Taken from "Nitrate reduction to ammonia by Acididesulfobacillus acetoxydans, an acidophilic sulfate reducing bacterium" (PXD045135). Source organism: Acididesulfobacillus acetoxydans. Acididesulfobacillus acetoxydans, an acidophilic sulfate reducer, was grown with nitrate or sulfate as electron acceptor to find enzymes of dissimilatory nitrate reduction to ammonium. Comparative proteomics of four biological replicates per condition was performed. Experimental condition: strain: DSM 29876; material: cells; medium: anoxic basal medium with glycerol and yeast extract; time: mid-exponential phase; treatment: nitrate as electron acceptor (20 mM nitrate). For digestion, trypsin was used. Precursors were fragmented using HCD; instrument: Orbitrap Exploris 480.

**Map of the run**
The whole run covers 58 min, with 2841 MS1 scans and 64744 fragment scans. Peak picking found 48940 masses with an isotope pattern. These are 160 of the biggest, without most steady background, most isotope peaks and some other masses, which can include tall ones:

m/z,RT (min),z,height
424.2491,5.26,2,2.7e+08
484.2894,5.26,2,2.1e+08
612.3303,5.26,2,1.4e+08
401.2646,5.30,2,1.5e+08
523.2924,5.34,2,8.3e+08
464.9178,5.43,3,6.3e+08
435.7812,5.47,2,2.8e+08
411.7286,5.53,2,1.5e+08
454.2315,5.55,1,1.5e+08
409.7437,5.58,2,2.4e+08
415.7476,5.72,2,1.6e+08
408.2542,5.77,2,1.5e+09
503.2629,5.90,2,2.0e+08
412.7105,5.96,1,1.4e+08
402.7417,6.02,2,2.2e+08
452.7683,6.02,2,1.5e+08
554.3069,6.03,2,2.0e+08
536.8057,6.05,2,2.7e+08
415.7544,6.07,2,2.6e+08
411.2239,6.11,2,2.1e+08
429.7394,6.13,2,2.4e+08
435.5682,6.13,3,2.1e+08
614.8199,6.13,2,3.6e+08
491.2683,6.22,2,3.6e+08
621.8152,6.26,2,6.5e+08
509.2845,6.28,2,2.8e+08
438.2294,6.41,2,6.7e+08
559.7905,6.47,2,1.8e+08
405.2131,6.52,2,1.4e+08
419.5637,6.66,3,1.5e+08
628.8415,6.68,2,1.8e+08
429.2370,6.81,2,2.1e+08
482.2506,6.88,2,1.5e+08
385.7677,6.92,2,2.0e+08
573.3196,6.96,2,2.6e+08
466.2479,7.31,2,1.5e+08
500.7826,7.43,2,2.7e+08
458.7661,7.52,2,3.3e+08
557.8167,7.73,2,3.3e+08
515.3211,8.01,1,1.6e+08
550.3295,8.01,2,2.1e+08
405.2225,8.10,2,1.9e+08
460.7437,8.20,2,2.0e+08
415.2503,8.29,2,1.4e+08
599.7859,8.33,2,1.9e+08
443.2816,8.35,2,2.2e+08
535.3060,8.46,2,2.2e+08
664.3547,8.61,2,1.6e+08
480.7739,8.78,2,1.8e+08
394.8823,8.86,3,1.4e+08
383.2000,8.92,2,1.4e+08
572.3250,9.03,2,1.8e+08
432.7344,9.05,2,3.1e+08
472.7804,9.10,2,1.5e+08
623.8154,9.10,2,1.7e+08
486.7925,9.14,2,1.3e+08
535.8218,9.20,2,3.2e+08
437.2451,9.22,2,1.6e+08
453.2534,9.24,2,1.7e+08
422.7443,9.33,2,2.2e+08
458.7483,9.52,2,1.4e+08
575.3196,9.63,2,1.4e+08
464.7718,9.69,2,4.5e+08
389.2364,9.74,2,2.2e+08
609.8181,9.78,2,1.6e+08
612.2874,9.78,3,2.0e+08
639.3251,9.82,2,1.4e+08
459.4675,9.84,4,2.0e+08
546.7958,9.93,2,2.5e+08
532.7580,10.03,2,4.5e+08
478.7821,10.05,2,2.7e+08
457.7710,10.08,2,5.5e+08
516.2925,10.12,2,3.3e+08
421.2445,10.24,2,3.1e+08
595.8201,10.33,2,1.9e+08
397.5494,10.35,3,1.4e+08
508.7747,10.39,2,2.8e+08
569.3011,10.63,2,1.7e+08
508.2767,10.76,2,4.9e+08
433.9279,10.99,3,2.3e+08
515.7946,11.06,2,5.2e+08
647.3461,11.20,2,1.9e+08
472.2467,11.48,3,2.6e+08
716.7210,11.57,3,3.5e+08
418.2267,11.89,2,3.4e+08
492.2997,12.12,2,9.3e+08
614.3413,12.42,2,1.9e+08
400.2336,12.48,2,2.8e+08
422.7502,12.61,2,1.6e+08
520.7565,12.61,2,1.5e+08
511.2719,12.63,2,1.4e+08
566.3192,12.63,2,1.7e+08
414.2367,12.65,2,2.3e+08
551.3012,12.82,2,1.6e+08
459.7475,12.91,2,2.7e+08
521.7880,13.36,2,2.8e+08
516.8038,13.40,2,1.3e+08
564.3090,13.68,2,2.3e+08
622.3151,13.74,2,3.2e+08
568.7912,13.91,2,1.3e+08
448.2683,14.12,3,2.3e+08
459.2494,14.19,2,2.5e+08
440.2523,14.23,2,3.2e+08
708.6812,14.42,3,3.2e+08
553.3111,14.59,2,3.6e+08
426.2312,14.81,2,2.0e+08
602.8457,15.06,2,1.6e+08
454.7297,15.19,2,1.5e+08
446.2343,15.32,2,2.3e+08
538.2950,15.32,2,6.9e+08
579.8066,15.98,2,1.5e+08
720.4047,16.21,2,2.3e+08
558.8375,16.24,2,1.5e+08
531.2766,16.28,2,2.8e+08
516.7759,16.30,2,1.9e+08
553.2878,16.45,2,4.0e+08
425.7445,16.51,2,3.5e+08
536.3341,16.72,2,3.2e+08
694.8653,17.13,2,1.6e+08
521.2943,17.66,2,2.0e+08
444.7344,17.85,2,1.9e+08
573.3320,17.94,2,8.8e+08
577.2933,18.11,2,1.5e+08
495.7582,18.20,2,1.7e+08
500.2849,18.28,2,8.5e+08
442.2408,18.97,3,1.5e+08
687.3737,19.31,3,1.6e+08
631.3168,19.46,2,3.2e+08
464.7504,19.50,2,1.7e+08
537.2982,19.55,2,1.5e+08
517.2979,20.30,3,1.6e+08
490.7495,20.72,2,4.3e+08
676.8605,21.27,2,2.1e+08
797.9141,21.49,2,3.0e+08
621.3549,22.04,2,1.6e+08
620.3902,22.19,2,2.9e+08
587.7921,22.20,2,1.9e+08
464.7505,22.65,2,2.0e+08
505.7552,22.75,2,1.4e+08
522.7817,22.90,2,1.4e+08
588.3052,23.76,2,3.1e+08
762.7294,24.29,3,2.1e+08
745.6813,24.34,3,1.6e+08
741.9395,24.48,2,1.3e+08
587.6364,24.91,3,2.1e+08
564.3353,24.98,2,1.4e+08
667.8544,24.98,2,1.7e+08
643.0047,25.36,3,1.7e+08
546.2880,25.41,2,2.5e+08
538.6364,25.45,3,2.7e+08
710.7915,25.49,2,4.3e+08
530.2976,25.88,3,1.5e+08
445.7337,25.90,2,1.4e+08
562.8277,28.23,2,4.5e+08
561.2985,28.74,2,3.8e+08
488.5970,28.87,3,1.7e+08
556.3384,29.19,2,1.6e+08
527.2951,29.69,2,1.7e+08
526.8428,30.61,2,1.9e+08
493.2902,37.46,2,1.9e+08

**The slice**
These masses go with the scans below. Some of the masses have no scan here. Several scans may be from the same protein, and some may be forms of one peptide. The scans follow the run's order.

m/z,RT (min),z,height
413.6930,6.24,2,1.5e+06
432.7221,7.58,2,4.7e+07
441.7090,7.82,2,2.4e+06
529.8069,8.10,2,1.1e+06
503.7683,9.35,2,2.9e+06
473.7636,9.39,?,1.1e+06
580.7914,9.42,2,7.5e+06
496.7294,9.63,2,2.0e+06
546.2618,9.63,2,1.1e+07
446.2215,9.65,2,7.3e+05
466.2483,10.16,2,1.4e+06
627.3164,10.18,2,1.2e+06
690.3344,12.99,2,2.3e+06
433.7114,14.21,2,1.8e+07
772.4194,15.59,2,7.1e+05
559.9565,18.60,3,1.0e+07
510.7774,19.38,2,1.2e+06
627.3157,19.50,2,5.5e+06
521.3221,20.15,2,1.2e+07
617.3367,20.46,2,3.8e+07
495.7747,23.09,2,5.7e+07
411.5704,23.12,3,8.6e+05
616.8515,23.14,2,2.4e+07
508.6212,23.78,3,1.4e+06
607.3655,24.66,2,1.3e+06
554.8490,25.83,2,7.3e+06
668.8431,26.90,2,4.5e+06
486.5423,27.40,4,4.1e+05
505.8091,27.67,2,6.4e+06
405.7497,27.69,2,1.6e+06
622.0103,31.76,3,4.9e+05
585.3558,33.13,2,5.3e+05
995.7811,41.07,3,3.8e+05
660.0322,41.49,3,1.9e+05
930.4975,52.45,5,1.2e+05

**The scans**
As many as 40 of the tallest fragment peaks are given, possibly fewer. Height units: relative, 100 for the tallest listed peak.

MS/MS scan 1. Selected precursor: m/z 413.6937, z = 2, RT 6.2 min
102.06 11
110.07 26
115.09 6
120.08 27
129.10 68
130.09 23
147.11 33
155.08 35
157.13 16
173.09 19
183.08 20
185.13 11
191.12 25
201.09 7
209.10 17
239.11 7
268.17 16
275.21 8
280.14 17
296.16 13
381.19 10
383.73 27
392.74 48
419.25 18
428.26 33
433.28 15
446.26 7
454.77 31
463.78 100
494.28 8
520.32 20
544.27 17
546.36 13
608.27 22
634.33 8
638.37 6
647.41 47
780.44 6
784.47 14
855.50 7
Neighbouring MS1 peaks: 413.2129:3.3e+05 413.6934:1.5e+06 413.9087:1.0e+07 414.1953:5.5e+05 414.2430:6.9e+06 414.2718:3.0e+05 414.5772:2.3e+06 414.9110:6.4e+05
Marked peaks: 147.11 is y1 +K; 608.27 is y5; 129.10 is y1-H2O; 130.09 is y1-NH3; 544.27 is y5-CH4SO; 191.12 is a2; 120.08 is immonium F
Suggested sequence: AFDAQM[Oxidation]K (highly likely, 90%)
Probably co-isolated: EAIAAHTLSAKK, 3+, precursor 413.91. Ions: 201.09 is b2; 275.21 is y2; 433.28 is y4; 546.36 is y5; 647.41 is y6; 784.47 is y7; 855.50 is y8

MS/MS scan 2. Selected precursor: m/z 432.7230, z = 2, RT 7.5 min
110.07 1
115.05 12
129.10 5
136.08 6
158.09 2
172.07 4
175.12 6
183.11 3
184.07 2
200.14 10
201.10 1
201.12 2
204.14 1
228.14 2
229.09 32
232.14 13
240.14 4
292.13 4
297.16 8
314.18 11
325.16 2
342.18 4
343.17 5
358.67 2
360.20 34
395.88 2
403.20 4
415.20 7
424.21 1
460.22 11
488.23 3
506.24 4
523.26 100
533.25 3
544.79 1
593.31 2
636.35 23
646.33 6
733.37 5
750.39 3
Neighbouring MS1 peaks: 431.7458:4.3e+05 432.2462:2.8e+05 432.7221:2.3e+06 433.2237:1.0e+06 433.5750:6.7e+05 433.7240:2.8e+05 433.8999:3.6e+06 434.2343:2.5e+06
Marked peaks: 175.12 is y1 +R; 232.14 is y2 +G; 360.20 is y3 +Q; 523.26 is y4 +Y; 636.35 is y5 +I; 750.39 is y6 +N; 115.05 is b2 +GG; 229.09 is b3 +N; 342.18 is b4 +I; 158.09 is y1-NH3; 343.17 is y3-NH3; 506.24 is y4-NH3; 733.37 is y6-NH3; 201.10 is a3; 314.18 is a4; 424.21 is parent-NH3^2; 172.07 is int(GN); 200.14 is int(NI-CO); 228.14 is int(NI); 292.13 is int(YQ); 136.08 is immonium Y
Suggested sequence: GGNIYQGR (almost certain, 99%)

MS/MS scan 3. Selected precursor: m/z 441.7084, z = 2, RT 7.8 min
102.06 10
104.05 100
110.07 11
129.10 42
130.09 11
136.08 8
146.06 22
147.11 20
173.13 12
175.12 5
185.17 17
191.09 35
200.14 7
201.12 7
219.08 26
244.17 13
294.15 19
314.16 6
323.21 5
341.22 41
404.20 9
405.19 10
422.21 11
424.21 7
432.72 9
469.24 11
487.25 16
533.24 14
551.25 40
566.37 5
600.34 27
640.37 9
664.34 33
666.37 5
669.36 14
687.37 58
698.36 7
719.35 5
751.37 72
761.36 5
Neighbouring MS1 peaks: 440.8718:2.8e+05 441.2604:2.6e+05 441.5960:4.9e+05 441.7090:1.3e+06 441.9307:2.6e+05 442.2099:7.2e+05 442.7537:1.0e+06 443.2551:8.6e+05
Marked peaks: 147.11 is y1 +K; 294.15 is y2 +M[Oxidation]; 422.21 is y3 +Q; 551.25 is y4 +E; 664.34 is y5 +I; 751.37 is y6 +S; 219.08 is b2 +MS; 129.10 is y1-H2O; 130.09 is y1-NH3; 404.20 is y3-H2O; 487.25 is y4-CH4SO; 533.24 is y4-H2O; 600.34 is y5-CH4SO; 687.37 is y6-CH4SO; 314.16 is b3-H2O; 191.09 is a2; 173.13 is int(SI-CO); 201.12 is int(SI); 102.06 is immonium E; 104.05 is immonium M
Suggested sequence: MSIEQM[Oxidation]K (almost certain, 99%)

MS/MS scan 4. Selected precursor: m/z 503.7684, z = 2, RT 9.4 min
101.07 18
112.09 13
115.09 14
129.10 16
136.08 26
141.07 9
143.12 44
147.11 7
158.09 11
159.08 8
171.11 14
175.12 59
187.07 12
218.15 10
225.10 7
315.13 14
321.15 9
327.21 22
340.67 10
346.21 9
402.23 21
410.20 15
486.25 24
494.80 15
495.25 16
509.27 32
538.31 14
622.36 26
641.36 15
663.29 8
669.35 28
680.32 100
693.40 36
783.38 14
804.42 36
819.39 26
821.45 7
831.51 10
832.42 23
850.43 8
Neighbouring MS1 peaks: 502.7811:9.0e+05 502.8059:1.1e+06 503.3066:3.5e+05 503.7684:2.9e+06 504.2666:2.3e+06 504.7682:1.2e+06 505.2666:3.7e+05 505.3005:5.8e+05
Marked peaks: 175.12 is y1 +R; 680.32 is y5; 340.67 is y5^2; 171.11 is b2 +GI; 327.21 is b3 +R; 538.31 is b5 +PN; 669.35 is b6 +M; 832.42 is b7 +Y; 158.09 is y1-NH3; 663.29 is y5-NH3; 819.39 is y6-NH3; 410.20 is y6-NH3^2; 143.12 is a2; 641.36 is a6; 804.42 is a7; 112.09 is immonium R-NH3; 136.08 is immonium Y
Suggested sequence: GIRPNMYR (almost certain, 99%)

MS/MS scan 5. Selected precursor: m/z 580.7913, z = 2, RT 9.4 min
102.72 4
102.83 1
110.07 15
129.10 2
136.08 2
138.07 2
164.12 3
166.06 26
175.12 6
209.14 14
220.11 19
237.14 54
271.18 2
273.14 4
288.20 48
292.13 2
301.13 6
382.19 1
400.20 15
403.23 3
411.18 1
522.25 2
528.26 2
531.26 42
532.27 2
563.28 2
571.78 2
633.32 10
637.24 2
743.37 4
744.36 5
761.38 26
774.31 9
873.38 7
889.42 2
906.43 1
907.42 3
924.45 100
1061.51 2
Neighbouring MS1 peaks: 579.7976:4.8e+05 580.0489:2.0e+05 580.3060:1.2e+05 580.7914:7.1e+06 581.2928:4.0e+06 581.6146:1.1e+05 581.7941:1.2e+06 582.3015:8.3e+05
Marked peaks: 175.12 is y1 +R; 288.20 is y2 +L; 403.23 is y3 +D; 532.27 is y4 +E; 633.32 is y5 +T; 761.38 is y6 +Q; 924.45 is y7 +Y; 1061.51 is y8 +H; 531.26 is y8^2; 237.14 is b2 +VH; 400.20 is b3 +Y; 528.26 is b4 +Q; 873.38 is b7 +TED; 271.18 is y2-NH3; 743.37 is y6-H2O; 744.36 is y6-NH3; 906.43 is y7-H2O; 907.42 is y7-NH3; 522.25 is y8-H2O^2; 382.19 is b3-H2O; 209.14 is a2; 571.78 is parent-H2O^2; 273.14 is int(HY-CO); 292.13 is int(YQ); 301.13 is int(HY); 110.07 is immonium H; 136.08 is immonium Y
Suggested sequence: VHYQTEDLR (almost certain, 99%)

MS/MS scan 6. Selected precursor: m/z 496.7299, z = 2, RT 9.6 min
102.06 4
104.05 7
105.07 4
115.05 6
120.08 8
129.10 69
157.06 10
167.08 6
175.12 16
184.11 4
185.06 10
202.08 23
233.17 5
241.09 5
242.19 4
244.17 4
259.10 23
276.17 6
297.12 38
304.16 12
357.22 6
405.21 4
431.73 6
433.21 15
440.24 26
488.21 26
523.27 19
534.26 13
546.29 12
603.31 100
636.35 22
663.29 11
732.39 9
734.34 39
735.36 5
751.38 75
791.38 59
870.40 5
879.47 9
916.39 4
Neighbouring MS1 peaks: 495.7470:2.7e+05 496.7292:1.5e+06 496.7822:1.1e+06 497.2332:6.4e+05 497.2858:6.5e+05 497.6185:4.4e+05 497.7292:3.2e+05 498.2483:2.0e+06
Marked peaks: 175.12 is y1 +R; 304.16 is y2 +E; 433.21 is y3 +E; 546.29 is y4 +I; 603.31 is y5 +G; 791.38 is y7 +GM; 202.08 is b2 +SN; 259.10 is b3 +G; 185.06 is b2-NH3; 241.09 is b3-H2O; 488.21 is parent-NH3^2; 102.06 is immonium E; 104.05 is immonium M
Suggested sequence: SNGMGIEER (almost certain, 99%)
Probably co-isolated: IKDLGYGAR, 2+, precursor 496.78. Ions: 242.19 is b2; 357.22 is b3; 523.27 is y5; 636.35 is y6; 751.38 is y7; 879.47 is y8

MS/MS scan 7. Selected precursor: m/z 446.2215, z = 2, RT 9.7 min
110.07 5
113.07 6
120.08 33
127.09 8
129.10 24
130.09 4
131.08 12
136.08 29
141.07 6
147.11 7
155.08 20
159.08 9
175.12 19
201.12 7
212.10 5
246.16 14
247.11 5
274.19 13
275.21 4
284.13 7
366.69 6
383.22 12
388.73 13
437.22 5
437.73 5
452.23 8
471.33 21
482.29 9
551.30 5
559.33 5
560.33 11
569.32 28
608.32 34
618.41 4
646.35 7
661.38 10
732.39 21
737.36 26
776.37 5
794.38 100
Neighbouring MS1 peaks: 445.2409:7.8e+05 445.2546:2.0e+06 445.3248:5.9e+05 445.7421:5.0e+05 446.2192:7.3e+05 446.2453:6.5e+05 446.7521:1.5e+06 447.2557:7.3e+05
Marked peaks: 175.12 is y1 +R; 452.23 is y3 +NY; 608.32 is y5 +GV; 737.36 is y6 +E; 794.38 is y7 +G; 155.08 is b2 +PG; 284.13 is b3 +E; 776.37 is y7-H2O; 127.09 is a2; 136.08 is immonium Y
Suggested sequence: PGEGVNYR (almost certain, 99%)

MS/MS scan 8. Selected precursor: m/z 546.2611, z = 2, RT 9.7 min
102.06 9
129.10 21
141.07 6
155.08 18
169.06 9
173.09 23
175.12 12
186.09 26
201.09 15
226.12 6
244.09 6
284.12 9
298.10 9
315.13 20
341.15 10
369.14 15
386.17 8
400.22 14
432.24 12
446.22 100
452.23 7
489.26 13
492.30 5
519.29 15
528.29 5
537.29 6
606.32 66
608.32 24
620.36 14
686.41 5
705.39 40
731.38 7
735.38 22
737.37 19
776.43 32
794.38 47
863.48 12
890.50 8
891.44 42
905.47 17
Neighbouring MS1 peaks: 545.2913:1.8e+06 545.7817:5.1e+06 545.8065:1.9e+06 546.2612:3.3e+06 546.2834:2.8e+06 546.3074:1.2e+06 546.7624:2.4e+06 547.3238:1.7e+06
Against scan 7, this peptide measures about 200.08 Da heavier. The peaks in common include scan 7's y1, y3, y5, y6 and y7.
Marked peaks: 175.12 is y1 +R; 452.23 is y3 +NY; 608.32 is y5 +GV; 737.37 is y6 +E; 794.38 is y7 +G; 891.44 is y8 +P; 446.22 is y8^2; 201.09 is b2 +AE; 173.09 is a2; 244.09 is int(GEG); 284.12 is int(EPG); 341.15 is int(PGEG); 102.06 is immonium E
Suggested sequence: AEPGEGVNYR (almost certain, 99%)
Probably co-isolated: LNKDQFVAR, 2+, precursor 545.81. Ions: 492.30 is y4; 620.36 is y5; 735.38 is y6; 863.48 is y7

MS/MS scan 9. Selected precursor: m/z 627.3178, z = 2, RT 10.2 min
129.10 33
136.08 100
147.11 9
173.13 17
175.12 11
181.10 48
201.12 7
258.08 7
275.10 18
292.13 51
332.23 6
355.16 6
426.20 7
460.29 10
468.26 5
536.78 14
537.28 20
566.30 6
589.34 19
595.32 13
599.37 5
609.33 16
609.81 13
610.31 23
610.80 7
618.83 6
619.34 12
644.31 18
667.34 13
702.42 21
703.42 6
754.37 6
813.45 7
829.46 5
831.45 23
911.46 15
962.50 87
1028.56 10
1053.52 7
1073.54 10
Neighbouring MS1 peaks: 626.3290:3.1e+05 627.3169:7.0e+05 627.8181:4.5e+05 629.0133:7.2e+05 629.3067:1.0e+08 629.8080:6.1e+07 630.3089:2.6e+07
Marked peaks: 147.11 is y1 +K; 332.23 is y3 +GK; 460.29 is y4 +Q; 589.34 is y5 +E; 702.42 is y6 +I; 831.45 is y7 +E; 962.50 is y8 +M; 292.13 is b2 +YQ; 129.10 is y1-H2O; 813.45 is y7-H2O; 1073.54 is y9-NH3; 536.78 is y9-H2O^2; 537.28 is y9-NH3^2; 275.10 is b2-NH3; 136.08 is immonium Y
Suggested sequence: YQMEIEQGKK (almost certain, 99%)

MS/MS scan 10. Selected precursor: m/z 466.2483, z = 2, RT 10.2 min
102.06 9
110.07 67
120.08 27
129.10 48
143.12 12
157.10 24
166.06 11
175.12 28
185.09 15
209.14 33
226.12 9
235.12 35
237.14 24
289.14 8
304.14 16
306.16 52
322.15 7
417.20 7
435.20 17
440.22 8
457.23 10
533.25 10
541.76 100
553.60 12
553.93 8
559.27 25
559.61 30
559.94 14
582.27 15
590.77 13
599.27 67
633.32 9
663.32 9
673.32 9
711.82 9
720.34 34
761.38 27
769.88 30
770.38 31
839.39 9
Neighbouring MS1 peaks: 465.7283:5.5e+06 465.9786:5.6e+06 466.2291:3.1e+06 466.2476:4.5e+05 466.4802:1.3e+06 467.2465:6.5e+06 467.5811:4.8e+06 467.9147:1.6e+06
Marked peaks: 175.12 is y1 +R; 761.38 is y7; 143.12 is a2; 457.23 is parent-H2O^2; 102.06 is immonium E
Suggested sequence: AVGLTDEAR (highly likely, 90%)

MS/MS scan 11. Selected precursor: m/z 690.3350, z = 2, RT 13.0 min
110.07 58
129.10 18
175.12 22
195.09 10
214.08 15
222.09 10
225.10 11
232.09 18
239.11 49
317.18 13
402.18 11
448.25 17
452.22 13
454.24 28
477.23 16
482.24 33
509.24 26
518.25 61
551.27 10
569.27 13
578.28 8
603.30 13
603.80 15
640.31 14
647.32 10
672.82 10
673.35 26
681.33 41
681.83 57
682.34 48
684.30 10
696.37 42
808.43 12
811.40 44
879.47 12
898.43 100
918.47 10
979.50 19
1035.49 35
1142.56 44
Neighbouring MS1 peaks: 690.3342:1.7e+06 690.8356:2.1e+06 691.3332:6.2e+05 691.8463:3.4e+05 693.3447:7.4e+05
Marked peaks: 175.12 is y1 +R; 696.37 is y6; 811.40 is y7 +N[Deamidated]; 898.43 is y8 +S; 1035.49 is y9 +H; 518.25 is y9^2; 603.30 is y11^2 +GL; 232.09 is b3 +SSG; 482.24 is b5 +LH; 569.27 is b6 +S; 684.30 is b7 +N[Deamidated]; 509.24 is y9-H2O^2; 214.08 is b3-H2O; 454.24 is a5; 681.33 is parent-H2O^2; 681.83 is parent-NH3^2; 225.10 is int(HS); 110.07 is immonium H
Suggested sequence: SSGLHSN[Deamidated]GYSLTR (almost certain, 99%)

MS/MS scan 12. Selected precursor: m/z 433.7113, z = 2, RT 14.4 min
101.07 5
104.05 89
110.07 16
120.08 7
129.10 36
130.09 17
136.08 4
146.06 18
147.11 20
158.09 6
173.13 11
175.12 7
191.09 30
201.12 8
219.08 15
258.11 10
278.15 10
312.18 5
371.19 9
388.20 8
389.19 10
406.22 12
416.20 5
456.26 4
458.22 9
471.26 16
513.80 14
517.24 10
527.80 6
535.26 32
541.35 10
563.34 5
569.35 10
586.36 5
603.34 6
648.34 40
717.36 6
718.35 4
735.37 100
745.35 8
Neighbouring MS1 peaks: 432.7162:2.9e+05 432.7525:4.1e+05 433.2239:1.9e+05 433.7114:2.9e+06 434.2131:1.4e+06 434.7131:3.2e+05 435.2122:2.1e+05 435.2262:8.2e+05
Against scan 3, this peptide measures about 15.99 Da lighter. Recurring here: that scan's b2 and y1. Moved by the same mass: that scan's y2 to 278.15, y3 to 406.22, y4 to 535.26, y5 to 648.34, y6 to 735.37.
Marked peaks: 147.11 is y1 +K; 278.15 is y2 +M; 406.22 is y3 +Q; 535.26 is y4 +E; 648.34 is y5 +I; 735.37 is y6 +S; 219.08 is b2 +MS; 129.10 is y1-H2O; 130.09 is y1-NH3; 388.20 is y3-H2O; 389.19 is y3-NH3; 517.24 is y4-H2O; 717.36 is y6-H2O; 718.35 is y6-NH3; 191.09 is a2; 173.13 is int(SI-CO); 201.12 is int(SI); 258.11 is int(EQ); 371.19 is int(IEQ); 458.22 is int(SIEQ); 101.07 is immonium Q; 104.05 is immonium M
Suggested sequence: MSIEQMK (almost certain, 99%)

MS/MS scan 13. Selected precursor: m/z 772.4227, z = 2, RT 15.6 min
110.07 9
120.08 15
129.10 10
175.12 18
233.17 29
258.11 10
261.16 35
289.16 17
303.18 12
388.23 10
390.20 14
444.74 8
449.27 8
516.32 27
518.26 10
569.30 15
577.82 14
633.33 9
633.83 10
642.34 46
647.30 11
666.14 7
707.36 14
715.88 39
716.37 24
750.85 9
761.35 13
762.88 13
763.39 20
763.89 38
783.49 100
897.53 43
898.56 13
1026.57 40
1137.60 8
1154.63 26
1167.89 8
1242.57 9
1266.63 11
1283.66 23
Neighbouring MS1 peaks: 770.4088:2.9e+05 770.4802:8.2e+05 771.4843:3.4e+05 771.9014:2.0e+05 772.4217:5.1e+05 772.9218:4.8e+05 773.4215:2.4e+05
Marked peaks: 175.12 is y1 +R; 289.16 is y2 +N; 388.23 is y3 +V; 516.32 is y4 +K; 783.49 is y7 +PGI; 897.53 is y8 +N; 449.27 is y8^2; 1026.57 is y9 +E; 1154.63 is y10 +Q; 577.82 is y10^2; 1283.66 is y11 +E; 642.34 is y11^2; 715.88 is y12^2 +F; 261.16 is b2 +IF; 390.20 is b3 +E; 518.26 is b4 +Q; 647.30 is b5 +E; 761.35 is b6 +N; 1137.60 is y10-NH3; 569.30 is y10-NH3^2; 1266.63 is y11-NH3; 633.33 is y11-H2O^2; 633.83 is y11-NH3^2; 707.36 is y12-NH3^2; 233.17 is a2; 763.89 is parent-NH3^2; 258.11 is int(EQ); 120.08 is immonium F
Suggested sequence: IFEQENPGIKVNR (almost certain, 99%)

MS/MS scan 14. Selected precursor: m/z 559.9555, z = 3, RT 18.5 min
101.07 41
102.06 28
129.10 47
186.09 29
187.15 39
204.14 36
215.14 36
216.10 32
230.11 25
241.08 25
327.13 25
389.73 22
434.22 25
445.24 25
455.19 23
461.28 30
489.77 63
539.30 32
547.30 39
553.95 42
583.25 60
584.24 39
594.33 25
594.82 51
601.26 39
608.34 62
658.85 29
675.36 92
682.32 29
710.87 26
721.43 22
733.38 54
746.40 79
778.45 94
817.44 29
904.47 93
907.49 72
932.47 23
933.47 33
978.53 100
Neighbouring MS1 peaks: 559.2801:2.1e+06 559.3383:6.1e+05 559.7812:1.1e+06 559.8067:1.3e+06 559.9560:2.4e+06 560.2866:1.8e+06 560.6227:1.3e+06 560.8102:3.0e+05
Marked peaks: 204.14 is y2 +GK; 461.28 is y4 +KE; 608.34 is y5 +F; 721.43 is y6 +L; 778.45 is y7 +G; 389.73 is y7^2; 907.49 is y8 +E; 978.53 is y9 +A; 489.77 is y9^2; 539.30 is y10^2 +V; 710.87 is y13^2 +SQQ; 601.26 is b5; 129.10 is y1-H2O; 445.24 is y8-H2O^2; 594.33 is y11-H2O^2; 594.82 is y11-NH3^2; 658.85 is y12-NH3^2; 241.08 is b2-NH3; 327.13 is b3-H2O; 455.19 is b4-H2O; 583.25 is b5-H2O; 584.24 is b5-NH3; 682.32 is b6-H2O; 101.07 is a1; 230.11 is a2; 553.95 is parent-H2O^3; 216.10 is int(SQ); 102.06 is immonium E
Suggested sequence: QESQQVAEGLFKEGK (almost certain, 99%)
Probably co-isolated: LTSAAGALGMAR, 2+, precursor 559.81. Ions: 215.14 is b2; 434.22 is y4; 547.30 is y5; 675.36 is y7; 746.40 is y8; 817.44 is y9; 904.47 is y10

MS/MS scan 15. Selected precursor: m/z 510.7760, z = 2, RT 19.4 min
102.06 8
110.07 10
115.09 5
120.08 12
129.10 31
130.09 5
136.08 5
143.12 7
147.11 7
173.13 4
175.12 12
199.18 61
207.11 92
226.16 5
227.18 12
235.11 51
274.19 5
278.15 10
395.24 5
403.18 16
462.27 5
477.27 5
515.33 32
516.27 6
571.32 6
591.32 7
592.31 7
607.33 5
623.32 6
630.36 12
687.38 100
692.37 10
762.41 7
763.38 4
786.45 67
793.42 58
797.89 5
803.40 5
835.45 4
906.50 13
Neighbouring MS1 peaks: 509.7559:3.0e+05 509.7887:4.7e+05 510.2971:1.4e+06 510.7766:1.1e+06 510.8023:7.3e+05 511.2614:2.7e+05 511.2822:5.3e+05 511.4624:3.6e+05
Marked peaks: 175.12 is y1 +R; 274.19 is y2 +V; 515.33 is y5 +GAI; 630.36 is y6 +D; 687.38 is y7 +G; 786.45 is y8 +V; 235.11 is b2 +SF; 207.11 is a2; 120.08 is immonium F
Suggested sequence: SFVGDGAIVR (highly likely, 90%)

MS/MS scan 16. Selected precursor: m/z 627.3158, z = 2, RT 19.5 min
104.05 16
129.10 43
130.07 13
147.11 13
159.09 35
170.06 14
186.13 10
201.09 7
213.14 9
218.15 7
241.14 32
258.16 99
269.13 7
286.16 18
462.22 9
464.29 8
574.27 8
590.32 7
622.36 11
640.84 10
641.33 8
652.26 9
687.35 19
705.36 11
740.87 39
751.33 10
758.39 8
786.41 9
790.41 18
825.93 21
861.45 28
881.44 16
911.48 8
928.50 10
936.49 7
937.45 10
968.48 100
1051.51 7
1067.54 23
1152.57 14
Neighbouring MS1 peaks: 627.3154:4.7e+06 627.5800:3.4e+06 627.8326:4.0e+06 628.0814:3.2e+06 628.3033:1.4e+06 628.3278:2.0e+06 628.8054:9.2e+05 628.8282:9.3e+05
Marked peaks: 147.11 is y1 +K; 218.15 is y2 +A; 464.29 is y4 +FV; 622.36 is y6 +SA; 881.44 is y9 +GSD; 968.48 is y10 +S; 1067.54 is y11 +V; 286.16 is b2 +WV; 129.10 is y1-H2O; 258.16 is a2; 159.09 is immonium W
Suggested sequence: WVSGSDSAFVAK (almost certain, 99%)

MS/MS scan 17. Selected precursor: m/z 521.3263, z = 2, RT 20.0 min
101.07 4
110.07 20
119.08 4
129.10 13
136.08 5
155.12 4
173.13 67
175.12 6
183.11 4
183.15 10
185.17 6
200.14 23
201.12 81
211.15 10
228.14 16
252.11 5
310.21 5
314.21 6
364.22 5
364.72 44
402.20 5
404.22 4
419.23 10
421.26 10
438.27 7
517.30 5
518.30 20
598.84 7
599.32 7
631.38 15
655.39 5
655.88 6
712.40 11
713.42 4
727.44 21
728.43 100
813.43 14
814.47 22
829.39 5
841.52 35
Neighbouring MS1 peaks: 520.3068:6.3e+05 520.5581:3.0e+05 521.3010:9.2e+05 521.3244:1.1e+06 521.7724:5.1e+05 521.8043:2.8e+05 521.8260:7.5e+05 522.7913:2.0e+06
Marked peaks: 419.23 is y4; 518.30 is y5 +V; 631.38 is y6 +L; 728.43 is y7 +P; 364.72 is y7^2; 841.52 is y8 +L; 421.26 is y8^2; 201.12 is b2 +TV; 314.21 is b3 +L; 129.10 is y1-H2O; 402.20 is y4-NH3; 183.11 is b2-H2O; 173.13 is a2; 183.15 is int(LP-CO); 211.15 is int(LP); 310.21 is int(VLP); 438.27 is int(PLVQ); 101.07 is immonium Q
Suggested sequence: TVLPLVQSGK (highly likely, 90%)
Probably co-isolated: NLSPLLQEK, 2+, precursor 521.30. Ions: 228.14 is b2; 404.22 is y3; 517.30 is y4; 727.44 is y6; 814.47 is y7

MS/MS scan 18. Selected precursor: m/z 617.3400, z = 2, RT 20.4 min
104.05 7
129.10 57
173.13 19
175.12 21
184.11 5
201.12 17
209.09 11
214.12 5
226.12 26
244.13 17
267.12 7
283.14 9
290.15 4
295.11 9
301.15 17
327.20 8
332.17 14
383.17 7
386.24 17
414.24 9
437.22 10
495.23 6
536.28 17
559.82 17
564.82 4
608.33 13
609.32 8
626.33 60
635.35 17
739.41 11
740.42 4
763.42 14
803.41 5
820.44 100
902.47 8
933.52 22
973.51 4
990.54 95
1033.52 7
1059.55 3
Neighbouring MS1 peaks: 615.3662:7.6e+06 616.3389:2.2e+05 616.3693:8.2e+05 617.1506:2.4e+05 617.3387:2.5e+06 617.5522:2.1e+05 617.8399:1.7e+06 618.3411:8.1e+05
Marked peaks: 175.12 is y1 +R; 290.15 is y2 +D; 437.22 is y3 +F; 536.28 is y4 +V; 635.35 is y5 +V; 763.42 is y6 +Q; 820.44 is y7 +G; 933.52 is y8 +I; 990.54 is y9 +G; 559.82 is y10^2 +K; 244.13 is b2 +DK; 301.15 is b3 +G; 414.24 is b4 +I; 1059.55 is b10; 803.41 is y7-NH3; 973.51 is y9-NH3; 226.12 is b2-H2O; 283.14 is b3-H2O; 386.24 is a4; 608.33 is parent-H2O^2; 327.20 is int(QVV)
Suggested sequence: DKGIGQVVFDR (almost certain, 99%)
Probably co-isolated: SIMYIPGNNPK, 2+, precursor 617.33. Ions: 201.12 is b2; 332.17 is b3; 495.23 is b4; 626.33 is y6; 739.41 is y7; 902.47 is y8; 1033.52 is y9

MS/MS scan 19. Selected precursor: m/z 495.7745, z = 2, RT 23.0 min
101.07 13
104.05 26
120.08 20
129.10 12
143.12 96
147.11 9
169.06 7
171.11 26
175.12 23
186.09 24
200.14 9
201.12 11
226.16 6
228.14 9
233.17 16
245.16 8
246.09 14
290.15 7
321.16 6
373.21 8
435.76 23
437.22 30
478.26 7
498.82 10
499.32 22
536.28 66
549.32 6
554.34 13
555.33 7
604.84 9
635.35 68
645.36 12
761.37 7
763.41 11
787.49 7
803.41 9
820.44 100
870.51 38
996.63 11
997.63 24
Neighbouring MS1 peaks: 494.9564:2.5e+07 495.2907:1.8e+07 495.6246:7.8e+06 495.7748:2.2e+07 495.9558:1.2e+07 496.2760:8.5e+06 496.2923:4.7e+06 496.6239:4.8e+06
Against scan 18, this peptide measures about 243.13 Da lighter. Shared peaks include that scan's y1, y2, y3, y4, y5, y6 and y7.
Marked peaks: 175.12 is y1 +R; 290.15 is y2 +D; 437.22 is y3 +F; 536.28 is y4 +V; 635.35 is y5 +V; 763.41 is y6 +Q; 820.44 is y7 +G; 171.11 is b2 +GI; 228.14 is b3 +G; 373.21 is y6-H2O^2; 803.41 is y7-NH3; 143.12 is a2; 200.14 is a3; 186.09 is int(GQ); 101.07 is immonium Q; 120.08 is immonium F
Suggested sequence: GIGQVVFDR (almost certain, 99%)

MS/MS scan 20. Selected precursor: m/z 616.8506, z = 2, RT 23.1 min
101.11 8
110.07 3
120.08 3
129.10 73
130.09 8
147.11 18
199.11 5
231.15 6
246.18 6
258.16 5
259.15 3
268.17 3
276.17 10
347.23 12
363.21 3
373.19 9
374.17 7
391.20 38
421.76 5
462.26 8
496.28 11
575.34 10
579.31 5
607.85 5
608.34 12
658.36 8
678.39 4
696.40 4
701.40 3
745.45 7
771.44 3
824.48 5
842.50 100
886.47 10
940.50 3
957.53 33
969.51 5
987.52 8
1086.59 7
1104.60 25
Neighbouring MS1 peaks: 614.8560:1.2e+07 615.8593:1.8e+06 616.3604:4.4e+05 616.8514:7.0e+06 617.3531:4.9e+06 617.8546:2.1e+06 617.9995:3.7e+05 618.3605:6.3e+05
Marked peaks: 147.11 is y1 +K; 246.18 is y2 +V; 347.23 is y3 +T; 462.26 is y4 +D; 575.34 is y5 +L; 745.45 is y7 +GI; 842.50 is y8 +P; 421.76 is y8^2; 957.53 is y9 +D; 1104.60 is y10 +F; 276.17 is b2 +KF; 391.20 is b3 +D; 658.36 is b6 +PGI; 771.44 is b7 +L; 886.47 is b8 +D; 987.52 is b9 +T; 1086.59 is b10 +V; 129.10 is y1-H2O; 130.09 is y1-NH3; 824.48 is y8-H2O; 940.50 is y9-NH3; 258.16 is b2-H2O; 259.15 is b2-NH3; 373.19 is b3-H2O; 374.17 is b3-NH3; 969.51 is b9-H2O; 101.11 is a1; 363.21 is a3; 607.85 is parent-H2O^2; 608.34 is parent-NH3^2; 268.17 is int(PGI); 496.28 is int(PGILD); 120.08 is immonium F
Suggested sequence: KFDPGILDTVK (almost certain, 99%)

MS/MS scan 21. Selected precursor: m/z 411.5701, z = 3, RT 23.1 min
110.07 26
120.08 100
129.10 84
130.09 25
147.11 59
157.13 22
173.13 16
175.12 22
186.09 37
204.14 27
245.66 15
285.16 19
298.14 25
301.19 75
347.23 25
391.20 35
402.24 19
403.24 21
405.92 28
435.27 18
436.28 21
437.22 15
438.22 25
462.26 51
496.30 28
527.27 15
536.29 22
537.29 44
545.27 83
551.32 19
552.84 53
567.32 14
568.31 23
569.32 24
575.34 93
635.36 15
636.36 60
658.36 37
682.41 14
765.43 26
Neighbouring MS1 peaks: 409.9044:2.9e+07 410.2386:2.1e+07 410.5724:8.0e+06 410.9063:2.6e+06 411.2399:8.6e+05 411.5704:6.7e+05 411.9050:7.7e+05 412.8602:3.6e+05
The same neutral mass as scan 20, in a different charge state and at about the same time. Recurring here: that scan's b3, b6, y1, y3, y4 and y5.
Marked peaks: 147.11 is y1 +K; 347.23 is y3 +TV; 462.26 is y4 +D; 575.34 is y5 +L; 391.20 is b3 +KFD; 545.27 is b5 +PG; 658.36 is b6 +I; 129.10 is y1-H2O; 130.09 is y1-NH3; 527.27 is b5-H2O; 120.08 is immonium F
Suggested sequence: KFDPGILDTVK (almost certain, 99%)

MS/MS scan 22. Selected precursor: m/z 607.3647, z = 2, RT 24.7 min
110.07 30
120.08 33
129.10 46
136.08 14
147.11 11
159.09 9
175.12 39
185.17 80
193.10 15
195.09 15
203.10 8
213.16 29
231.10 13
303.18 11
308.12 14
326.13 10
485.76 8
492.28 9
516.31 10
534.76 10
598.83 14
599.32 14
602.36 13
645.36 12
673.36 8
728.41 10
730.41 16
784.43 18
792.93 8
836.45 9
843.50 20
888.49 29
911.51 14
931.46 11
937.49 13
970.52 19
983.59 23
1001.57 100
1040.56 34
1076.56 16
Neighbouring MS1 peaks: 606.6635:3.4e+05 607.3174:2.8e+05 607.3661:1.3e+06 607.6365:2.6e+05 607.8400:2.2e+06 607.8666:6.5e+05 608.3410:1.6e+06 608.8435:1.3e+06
Marked peaks: 147.11 is y1 +K; 602.36 is y5; 730.41 is y6 +Q; 843.50 is y7 +I; 1001.57 is y9 +GT; 213.16 is b2 +LV; 129.10 is y1-H2O; 492.28 is y9-H2O^2; 937.49 is b9-NH3; 185.17 is a2
Suggested sequence: LVGTIQNDILK (almost certain, 99%)
Probably co-isolated: HGMPLFLDGAR, 2+, precursor 607.32. Ions: 175.12 is y1; 195.09 is b2; 303.18 is y3; 326.13 is b3; 888.49 is y8; 1076.56 is y10

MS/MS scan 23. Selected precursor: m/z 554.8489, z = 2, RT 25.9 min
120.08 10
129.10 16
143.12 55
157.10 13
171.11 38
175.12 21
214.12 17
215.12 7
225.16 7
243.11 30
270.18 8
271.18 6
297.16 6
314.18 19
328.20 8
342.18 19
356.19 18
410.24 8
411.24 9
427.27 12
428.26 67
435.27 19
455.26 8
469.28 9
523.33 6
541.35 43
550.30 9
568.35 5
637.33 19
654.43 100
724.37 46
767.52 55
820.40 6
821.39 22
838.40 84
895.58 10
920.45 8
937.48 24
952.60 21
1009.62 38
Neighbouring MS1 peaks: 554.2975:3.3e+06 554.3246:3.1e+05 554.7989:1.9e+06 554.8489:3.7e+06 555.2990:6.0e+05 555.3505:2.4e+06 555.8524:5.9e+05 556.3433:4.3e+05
Marked peaks: 175.12 is y1 +R; 428.26 is y4 +PGV; 541.35 is y5 +L; 654.43 is y6 +L; 767.52 is y7 +I; 895.58 is y9 +GA; 952.60 is y10 +G; 1009.62 is y11 +G; 157.10 is b2 +VG; 214.12 is b3 +G; 342.18 is b5 +GA; 455.26 is b6 +I; 568.35 is b7 +L; 314.18 is y3-NH3; 129.10 is a2; 427.27 is a6; 243.11 is int(GGGA)
Suggested sequence: VGGGAILLPGVR (almost certain, 99%)
Probably co-isolated: GLVNSSDFLR, 2+, precursor 554.30. Ions: 171.11 is b2; 270.18 is b3; 435.27 is y3; 550.30 is y4; 637.33 is y5; 724.37 is y6; 937.48 is y8

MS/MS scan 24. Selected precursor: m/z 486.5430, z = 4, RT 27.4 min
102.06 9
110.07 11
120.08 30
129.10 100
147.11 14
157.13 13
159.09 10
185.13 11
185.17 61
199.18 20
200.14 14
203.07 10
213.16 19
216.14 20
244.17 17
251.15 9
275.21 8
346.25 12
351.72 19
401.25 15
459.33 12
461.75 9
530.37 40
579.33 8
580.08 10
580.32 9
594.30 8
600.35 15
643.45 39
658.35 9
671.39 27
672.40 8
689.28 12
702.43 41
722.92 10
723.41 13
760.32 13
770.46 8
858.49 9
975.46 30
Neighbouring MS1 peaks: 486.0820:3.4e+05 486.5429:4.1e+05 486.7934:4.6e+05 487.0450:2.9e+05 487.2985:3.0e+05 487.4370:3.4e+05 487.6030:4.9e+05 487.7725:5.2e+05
Marked peaks: 147.11 is y1 +K; 275.21 is y2 +K; 346.25 is y3 +A; 459.33 is y4 +L; 530.37 is y5 +A; 643.45 is y6 +I; 722.92 is y13^2; 213.16 is b2 +LV; 594.30 is b11^2; 129.10 is y1-H2O; 185.17 is a2; 120.08 is immonium F
Suggested sequence: LVSKAPQSFNDIIALAKK (almost certain, 99%)

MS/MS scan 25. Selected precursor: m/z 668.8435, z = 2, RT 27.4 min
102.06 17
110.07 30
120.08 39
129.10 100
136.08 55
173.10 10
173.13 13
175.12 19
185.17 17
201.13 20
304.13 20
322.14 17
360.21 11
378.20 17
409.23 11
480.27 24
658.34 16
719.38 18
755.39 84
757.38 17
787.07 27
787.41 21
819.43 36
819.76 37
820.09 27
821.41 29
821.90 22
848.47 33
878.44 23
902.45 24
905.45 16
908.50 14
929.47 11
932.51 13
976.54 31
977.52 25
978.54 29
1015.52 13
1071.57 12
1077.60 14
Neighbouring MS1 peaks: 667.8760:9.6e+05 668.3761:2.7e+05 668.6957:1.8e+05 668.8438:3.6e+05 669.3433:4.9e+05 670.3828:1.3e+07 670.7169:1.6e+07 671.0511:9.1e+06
Marked peaks: 175.12 is y1 +R; 658.34 is y6; 755.39 is y7 +P; 378.20 is y7^2; 902.45 is y8 +F; 1015.52 is y9 +I; 322.14 is b3 +GTY; 304.13 is b3-H2O; 120.08 is immonium F; 136.08 is immonium Y
Suggested sequence: GTYIFPPAPSMR (highly likely, 90%)

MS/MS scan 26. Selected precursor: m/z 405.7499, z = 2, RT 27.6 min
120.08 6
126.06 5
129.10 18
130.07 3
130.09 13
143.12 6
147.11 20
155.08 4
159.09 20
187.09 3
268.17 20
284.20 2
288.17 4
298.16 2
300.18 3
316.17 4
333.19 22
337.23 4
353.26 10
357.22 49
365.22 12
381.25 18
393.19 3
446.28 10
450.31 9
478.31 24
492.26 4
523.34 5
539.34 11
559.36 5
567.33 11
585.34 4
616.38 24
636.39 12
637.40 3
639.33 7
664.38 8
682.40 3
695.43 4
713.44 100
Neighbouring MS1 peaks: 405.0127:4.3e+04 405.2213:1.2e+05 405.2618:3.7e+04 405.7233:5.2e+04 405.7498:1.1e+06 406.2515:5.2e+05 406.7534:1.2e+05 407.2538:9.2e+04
Marked peaks: 147.11 is y1 +K; 333.19 is y2 +W; 446.28 is y3 +L; 559.36 is y4 +L; 616.38 is y5 +G; 713.44 is y6 +P; 357.22 is y6^2; 365.22 is b4; 478.31 is b5 +L; 664.38 is b6 +W; 129.10 is y1-H2O; 130.09 is y1-NH3; 316.17 is y2-NH3; 337.23 is a4; 450.31 is a5; 636.39 is a6; 155.08 is int(PG); 268.17 is int(PGL); 284.20 is int(GLL); 381.25 is int(PGLL); 567.33 is int(PGLLW); 159.09 is immonium W
Suggested sequence: PPGLLWK (almost certain, 99%)

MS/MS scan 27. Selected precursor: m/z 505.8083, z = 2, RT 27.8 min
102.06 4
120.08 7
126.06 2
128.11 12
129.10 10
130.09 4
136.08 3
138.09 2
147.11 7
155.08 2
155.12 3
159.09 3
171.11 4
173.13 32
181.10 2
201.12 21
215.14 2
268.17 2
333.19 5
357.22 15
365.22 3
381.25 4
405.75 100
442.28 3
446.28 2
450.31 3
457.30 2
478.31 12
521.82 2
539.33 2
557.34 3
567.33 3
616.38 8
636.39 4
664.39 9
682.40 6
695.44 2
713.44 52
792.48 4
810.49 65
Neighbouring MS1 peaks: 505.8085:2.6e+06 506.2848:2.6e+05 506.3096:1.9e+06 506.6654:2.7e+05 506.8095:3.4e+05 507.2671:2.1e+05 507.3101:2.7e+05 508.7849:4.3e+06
Relative to scan 26, this peptide measures about 200.12 Da heavier. The two peak together, so the shorter may have broken off the longer in the ion source. Recurring here: that scan's y1, y2, y3, y5, y6 and y6^2.
Marked peaks: 147.11 is y1 +K; 333.19 is y2 +W; 446.28 is y3 +L; 616.38 is y5 +GL; 713.44 is y6 +P; 357.22 is y6^2; 810.49 is y7 +P; 405.75 is y7^2; 201.12 is b2 +VT; 129.10 is y1-H2O; 130.09 is y1-NH3; 173.13 is a2; 155.08 is int(PG); 171.11 is int(GL); 268.17 is int(PGL); 365.22 is int(PPGL); 381.25 is int(PGLL); 478.31 is int(PPGLL); 567.33 is int(PGLLW); 664.39 is int(PPGLLW); 159.09 is immonium W
Suggested sequence: VTPPGLLWK (almost certain, 99%)

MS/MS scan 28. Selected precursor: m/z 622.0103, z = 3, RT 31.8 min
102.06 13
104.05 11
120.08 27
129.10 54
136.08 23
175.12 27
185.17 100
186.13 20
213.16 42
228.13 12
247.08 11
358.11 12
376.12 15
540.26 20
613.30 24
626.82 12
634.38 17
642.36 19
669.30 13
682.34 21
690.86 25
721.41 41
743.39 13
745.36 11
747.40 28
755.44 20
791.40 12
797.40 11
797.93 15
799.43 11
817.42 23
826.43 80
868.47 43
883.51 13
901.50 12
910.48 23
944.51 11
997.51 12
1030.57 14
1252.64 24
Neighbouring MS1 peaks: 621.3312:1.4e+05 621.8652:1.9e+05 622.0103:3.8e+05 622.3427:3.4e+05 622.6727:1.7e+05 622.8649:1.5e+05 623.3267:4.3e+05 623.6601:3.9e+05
Compared with scan 22, the neutral mass is about 650.29 Da heavier. The peaks in common include that scan's b2. Moved by the same mass: scan 22's y1 to 797.40 (y6 here), y5 to 1252.64 (y10 here).
Marked peaks: 175.12 is y1 +R; 540.26 is y4 +YMA; 669.30 is y5 +E; 797.40 is y6 +K; 910.48 is y7 +L; 1252.64 is y10 +NDI; 626.82 is y10^2; 690.86 is y11^2 +Q; 747.40 is y12^2 +I; 797.93 is y13^2 +T; 826.43 is y14^2 +G; 213.16 is b2 +LV; 682.34 is y11-NH3^2; 817.42 is y14-H2O^2; 185.17 is a2; 102.06 is immonium E; 104.05 is immonium M; 136.08 is immonium Y
Suggested sequence: LVGTIQNDILKEYMAR (almost certain, 99%)

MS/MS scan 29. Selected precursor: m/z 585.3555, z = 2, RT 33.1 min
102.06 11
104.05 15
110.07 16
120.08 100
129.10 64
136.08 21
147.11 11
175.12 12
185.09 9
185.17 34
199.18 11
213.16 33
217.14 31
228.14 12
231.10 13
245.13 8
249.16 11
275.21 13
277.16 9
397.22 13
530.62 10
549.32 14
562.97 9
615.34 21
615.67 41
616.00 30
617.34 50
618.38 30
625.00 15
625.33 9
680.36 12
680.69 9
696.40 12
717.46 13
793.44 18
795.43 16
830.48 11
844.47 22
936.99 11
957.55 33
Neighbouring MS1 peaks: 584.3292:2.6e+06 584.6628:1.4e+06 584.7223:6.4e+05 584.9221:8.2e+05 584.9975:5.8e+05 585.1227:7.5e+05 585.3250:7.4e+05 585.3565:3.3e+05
Marked peaks: 147.11 is y1 +K; 617.34 is y5; 844.47 is y7 +NI; 957.55 is y8 +L; 213.16 is b2 +VL; 129.10 is y1-H2O; 185.17 is a2; 102.06 is immonium E; 104.05 is immonium M
Suggested sequence: VLLNIPMELK (highly likely, 90%)

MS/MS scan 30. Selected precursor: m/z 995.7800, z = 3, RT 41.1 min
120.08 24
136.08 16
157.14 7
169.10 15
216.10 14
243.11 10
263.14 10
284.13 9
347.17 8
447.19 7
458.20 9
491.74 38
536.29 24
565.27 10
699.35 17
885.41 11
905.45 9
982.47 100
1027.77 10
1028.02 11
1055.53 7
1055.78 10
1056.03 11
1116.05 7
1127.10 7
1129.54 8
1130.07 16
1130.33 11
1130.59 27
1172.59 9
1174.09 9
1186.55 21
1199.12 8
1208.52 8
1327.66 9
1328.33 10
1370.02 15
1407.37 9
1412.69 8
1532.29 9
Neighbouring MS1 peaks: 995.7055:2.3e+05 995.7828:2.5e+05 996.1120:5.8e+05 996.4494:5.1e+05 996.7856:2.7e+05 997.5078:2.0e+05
Marked peaks: 536.29 is y4; 699.35 is y5 +Y; 885.41 is y7 +GE; 982.47 is y8 +P; 491.74 is y8^2; 1129.54 is y9 +F; 565.27 is y9^2; 1186.55 is y10 +G; 263.14 is b2 +VY; 1208.52 is b11; 284.13 is int(PGE); 120.08 is immonium F; 136.08 is immonium Y
Suggested sequence: VYTPSDLEGMDYAEDLGFPGEYPYTR (highly likely, 90%)

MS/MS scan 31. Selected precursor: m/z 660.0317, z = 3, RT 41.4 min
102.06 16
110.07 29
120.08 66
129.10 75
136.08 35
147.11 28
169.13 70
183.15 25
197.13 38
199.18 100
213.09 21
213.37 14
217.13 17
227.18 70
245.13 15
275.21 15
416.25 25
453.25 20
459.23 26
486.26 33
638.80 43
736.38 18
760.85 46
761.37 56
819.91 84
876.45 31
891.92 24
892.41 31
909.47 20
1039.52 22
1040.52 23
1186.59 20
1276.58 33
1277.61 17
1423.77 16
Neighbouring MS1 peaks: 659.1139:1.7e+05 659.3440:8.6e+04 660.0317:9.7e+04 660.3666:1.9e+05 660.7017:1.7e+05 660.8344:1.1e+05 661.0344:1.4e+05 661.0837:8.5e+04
Marked peaks: 147.11 is y1 +K; 275.21 is y2 +K; 1039.52 is y8; 1186.59 is y9 +F; 819.91 is y13^2; 876.45 is y14^2 +I; 227.18 is b2 +LI; 129.10 is y1-H2O; 199.18 is a2; 453.25 is int(PLNQ); 120.08 is immonium F; 1040.52 is y8+i
Suggested sequence: LIIPLNQFMGQDFWKK (highly likely, 90%)

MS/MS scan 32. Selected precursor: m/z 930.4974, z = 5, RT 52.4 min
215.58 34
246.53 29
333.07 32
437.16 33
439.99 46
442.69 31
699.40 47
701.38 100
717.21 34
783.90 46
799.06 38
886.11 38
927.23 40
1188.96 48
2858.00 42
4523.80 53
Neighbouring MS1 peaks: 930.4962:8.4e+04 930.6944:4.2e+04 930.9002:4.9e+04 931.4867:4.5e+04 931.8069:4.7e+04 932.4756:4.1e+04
Marked peaks: -
Suggested sequence: none found

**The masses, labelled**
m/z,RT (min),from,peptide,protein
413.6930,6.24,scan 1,AFDAQM[Oxidation]K,Bacterial extracellular solute-binding protein (A0A8S0XBP5)
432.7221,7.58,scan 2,GGNIYQGR,rplR
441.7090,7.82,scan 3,MSIEQM[Oxidation]K,Bacterial extracellular solute-binding protein (A0A8S0XBP5)
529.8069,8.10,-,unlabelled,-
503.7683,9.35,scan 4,GIRPNMYR,Methylmalonyl-CoA mutase (A0A8S0W3L3)
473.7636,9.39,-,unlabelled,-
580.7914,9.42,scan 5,VHYQTEDLR,Bacterial extracellular solute-binding protein (A0A8S0XBP5)
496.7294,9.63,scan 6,SNGMGIEER,Reverse transcriptase (RNA-dependent DNA polymerase) (A0A8S0Y399)
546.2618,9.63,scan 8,AEPGEGVNYR,purM
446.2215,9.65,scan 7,PGEGVNYR,purM
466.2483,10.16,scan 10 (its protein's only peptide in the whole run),AVGLTDEAR,pfp (rests on one peptide)
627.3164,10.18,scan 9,YQMEIEQGKK,Methylmalonyl-CoA mutase (A0A8S0W3L3)
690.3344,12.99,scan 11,SSGLHSN[Deamidated]GYSLTR,purM
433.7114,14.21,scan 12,MSIEQMK,Bacterial extracellular solute-binding protein (A0A8S0XBP5)
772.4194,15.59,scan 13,IFEQENPGIKVNR,Bacterial extracellular solute-binding protein (A0A8S0XBP5)
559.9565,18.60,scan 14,QESQQVAEGLFKEGK,Bacterial extracellular solute-binding protein (A0A8S0XBP5)
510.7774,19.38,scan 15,SFVGDGAIVR,Bacterial transferase hexapeptide (Six repeats) (A0A8S0Y1M0)
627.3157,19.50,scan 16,WVSGSDSAFVAK,Peptidase S11 D-alanyl-D-alanine carboxypeptidase 1 (A0A8S0X190)
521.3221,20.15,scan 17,TVLPLVQSGK,purM
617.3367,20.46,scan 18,DKGIGQVVFDR,rplR
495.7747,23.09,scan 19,GIGQVVFDR,rplR
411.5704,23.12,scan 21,KFDPGILDTVK,Bacterial extracellular solute-binding protein (A0A8S0XBP5)
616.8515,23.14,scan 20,KFDPGILDTVK,Bacterial extracellular solute-binding protein (A0A8S0XBP5)
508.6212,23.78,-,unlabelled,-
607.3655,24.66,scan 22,LVGTIQNDILK,Methylmalonyl-CoA mutase (A0A8S0W3L3)
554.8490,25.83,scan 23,VGGGAILLPGVR,Bacterial transferase hexapeptide (Six repeats) (A0A8S0Y1M0)
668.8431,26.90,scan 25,GTYIFPPAPSMR,Methylmalonyl-CoA mutase (A0A8S0W3L3)
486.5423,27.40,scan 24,LVSKAPQSFNDIIALAKK,Bacterial extracellular solute-binding protein (A0A8S0XBP5)
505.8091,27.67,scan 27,VTPPGLLWK,Peptidase S11 D-alanyl-D-alanine carboxypeptidase 1 (A0A8S0X190)
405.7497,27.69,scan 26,PPGLLWK,Peptidase S11 D-alanyl-D-alanine carboxypeptidase 1 (A0A8S0X190)
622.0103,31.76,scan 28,LVGTIQNDILKEYMAR,Methylmalonyl-CoA mutase (A0A8S0W3L3)
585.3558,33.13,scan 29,VLLNIPMELK,histidine kinase (A0A8S0WWT3)
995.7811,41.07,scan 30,VYTPSDLEGMDYAEDLGFPGEYPYTR,Methylmalonyl-CoA mutase (A0A8S0W3L3)
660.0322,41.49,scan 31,LIIPLNQFMGQDFWKK,Bacterial extracellular solute-binding protein (A0A8S0XBP5)
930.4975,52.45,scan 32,unlabelled,-

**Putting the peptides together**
- Scans 1, 3, 5, 12, 13, 14, 20, 21, 24 and 31: 8 peptides of Bacterial extracellular solute-binding protein (DEACI_0577, A0A8S0XBP5). These scans cover residues 58-86, 117-142, 166-183, 247-261 and 365-371 of its 424 residues.
- Scans 2, 18 and 19: 3 peptides of Large ribosomal subunit protein uL18 (rplR, A0A8S0XVA5). These scans cover residues 89-107 of its 122 residues.
- Scans 4, 9, 22, 25, 28 and 30: 6 peptides of Methylmalonyl-CoA mutase (DEACI_2477, A0A8S0W3L3). These scans cover residues 43-76, 188-215 and 450-459 of its 557 residues.
- Scans 7, 8, 11 and 17: 4 peptides of Phosphoribosylformylglycinamidine cyclo-ligase (purM, A0A8S0WXI0). These scans cover residues 183-195, 228-237 and 329-338 of its 338 residues.
- Scans 15 and 23: 2 peptides of Bacterial transferase hexapeptide (Six repeats) (DEACI_0261, A0A8S0Y1M0). These scans cover residues 231-240 and 320-331 of its 372 residues.
- Scans 16, 26 and 27: 3 peptides of Peptidase S11 D-alanyl-D-alanine carboxypeptidase 1 (DEACI_0303, A0A8S0X190). These scans cover residues 174-185 and 402-410 of its 414 residues.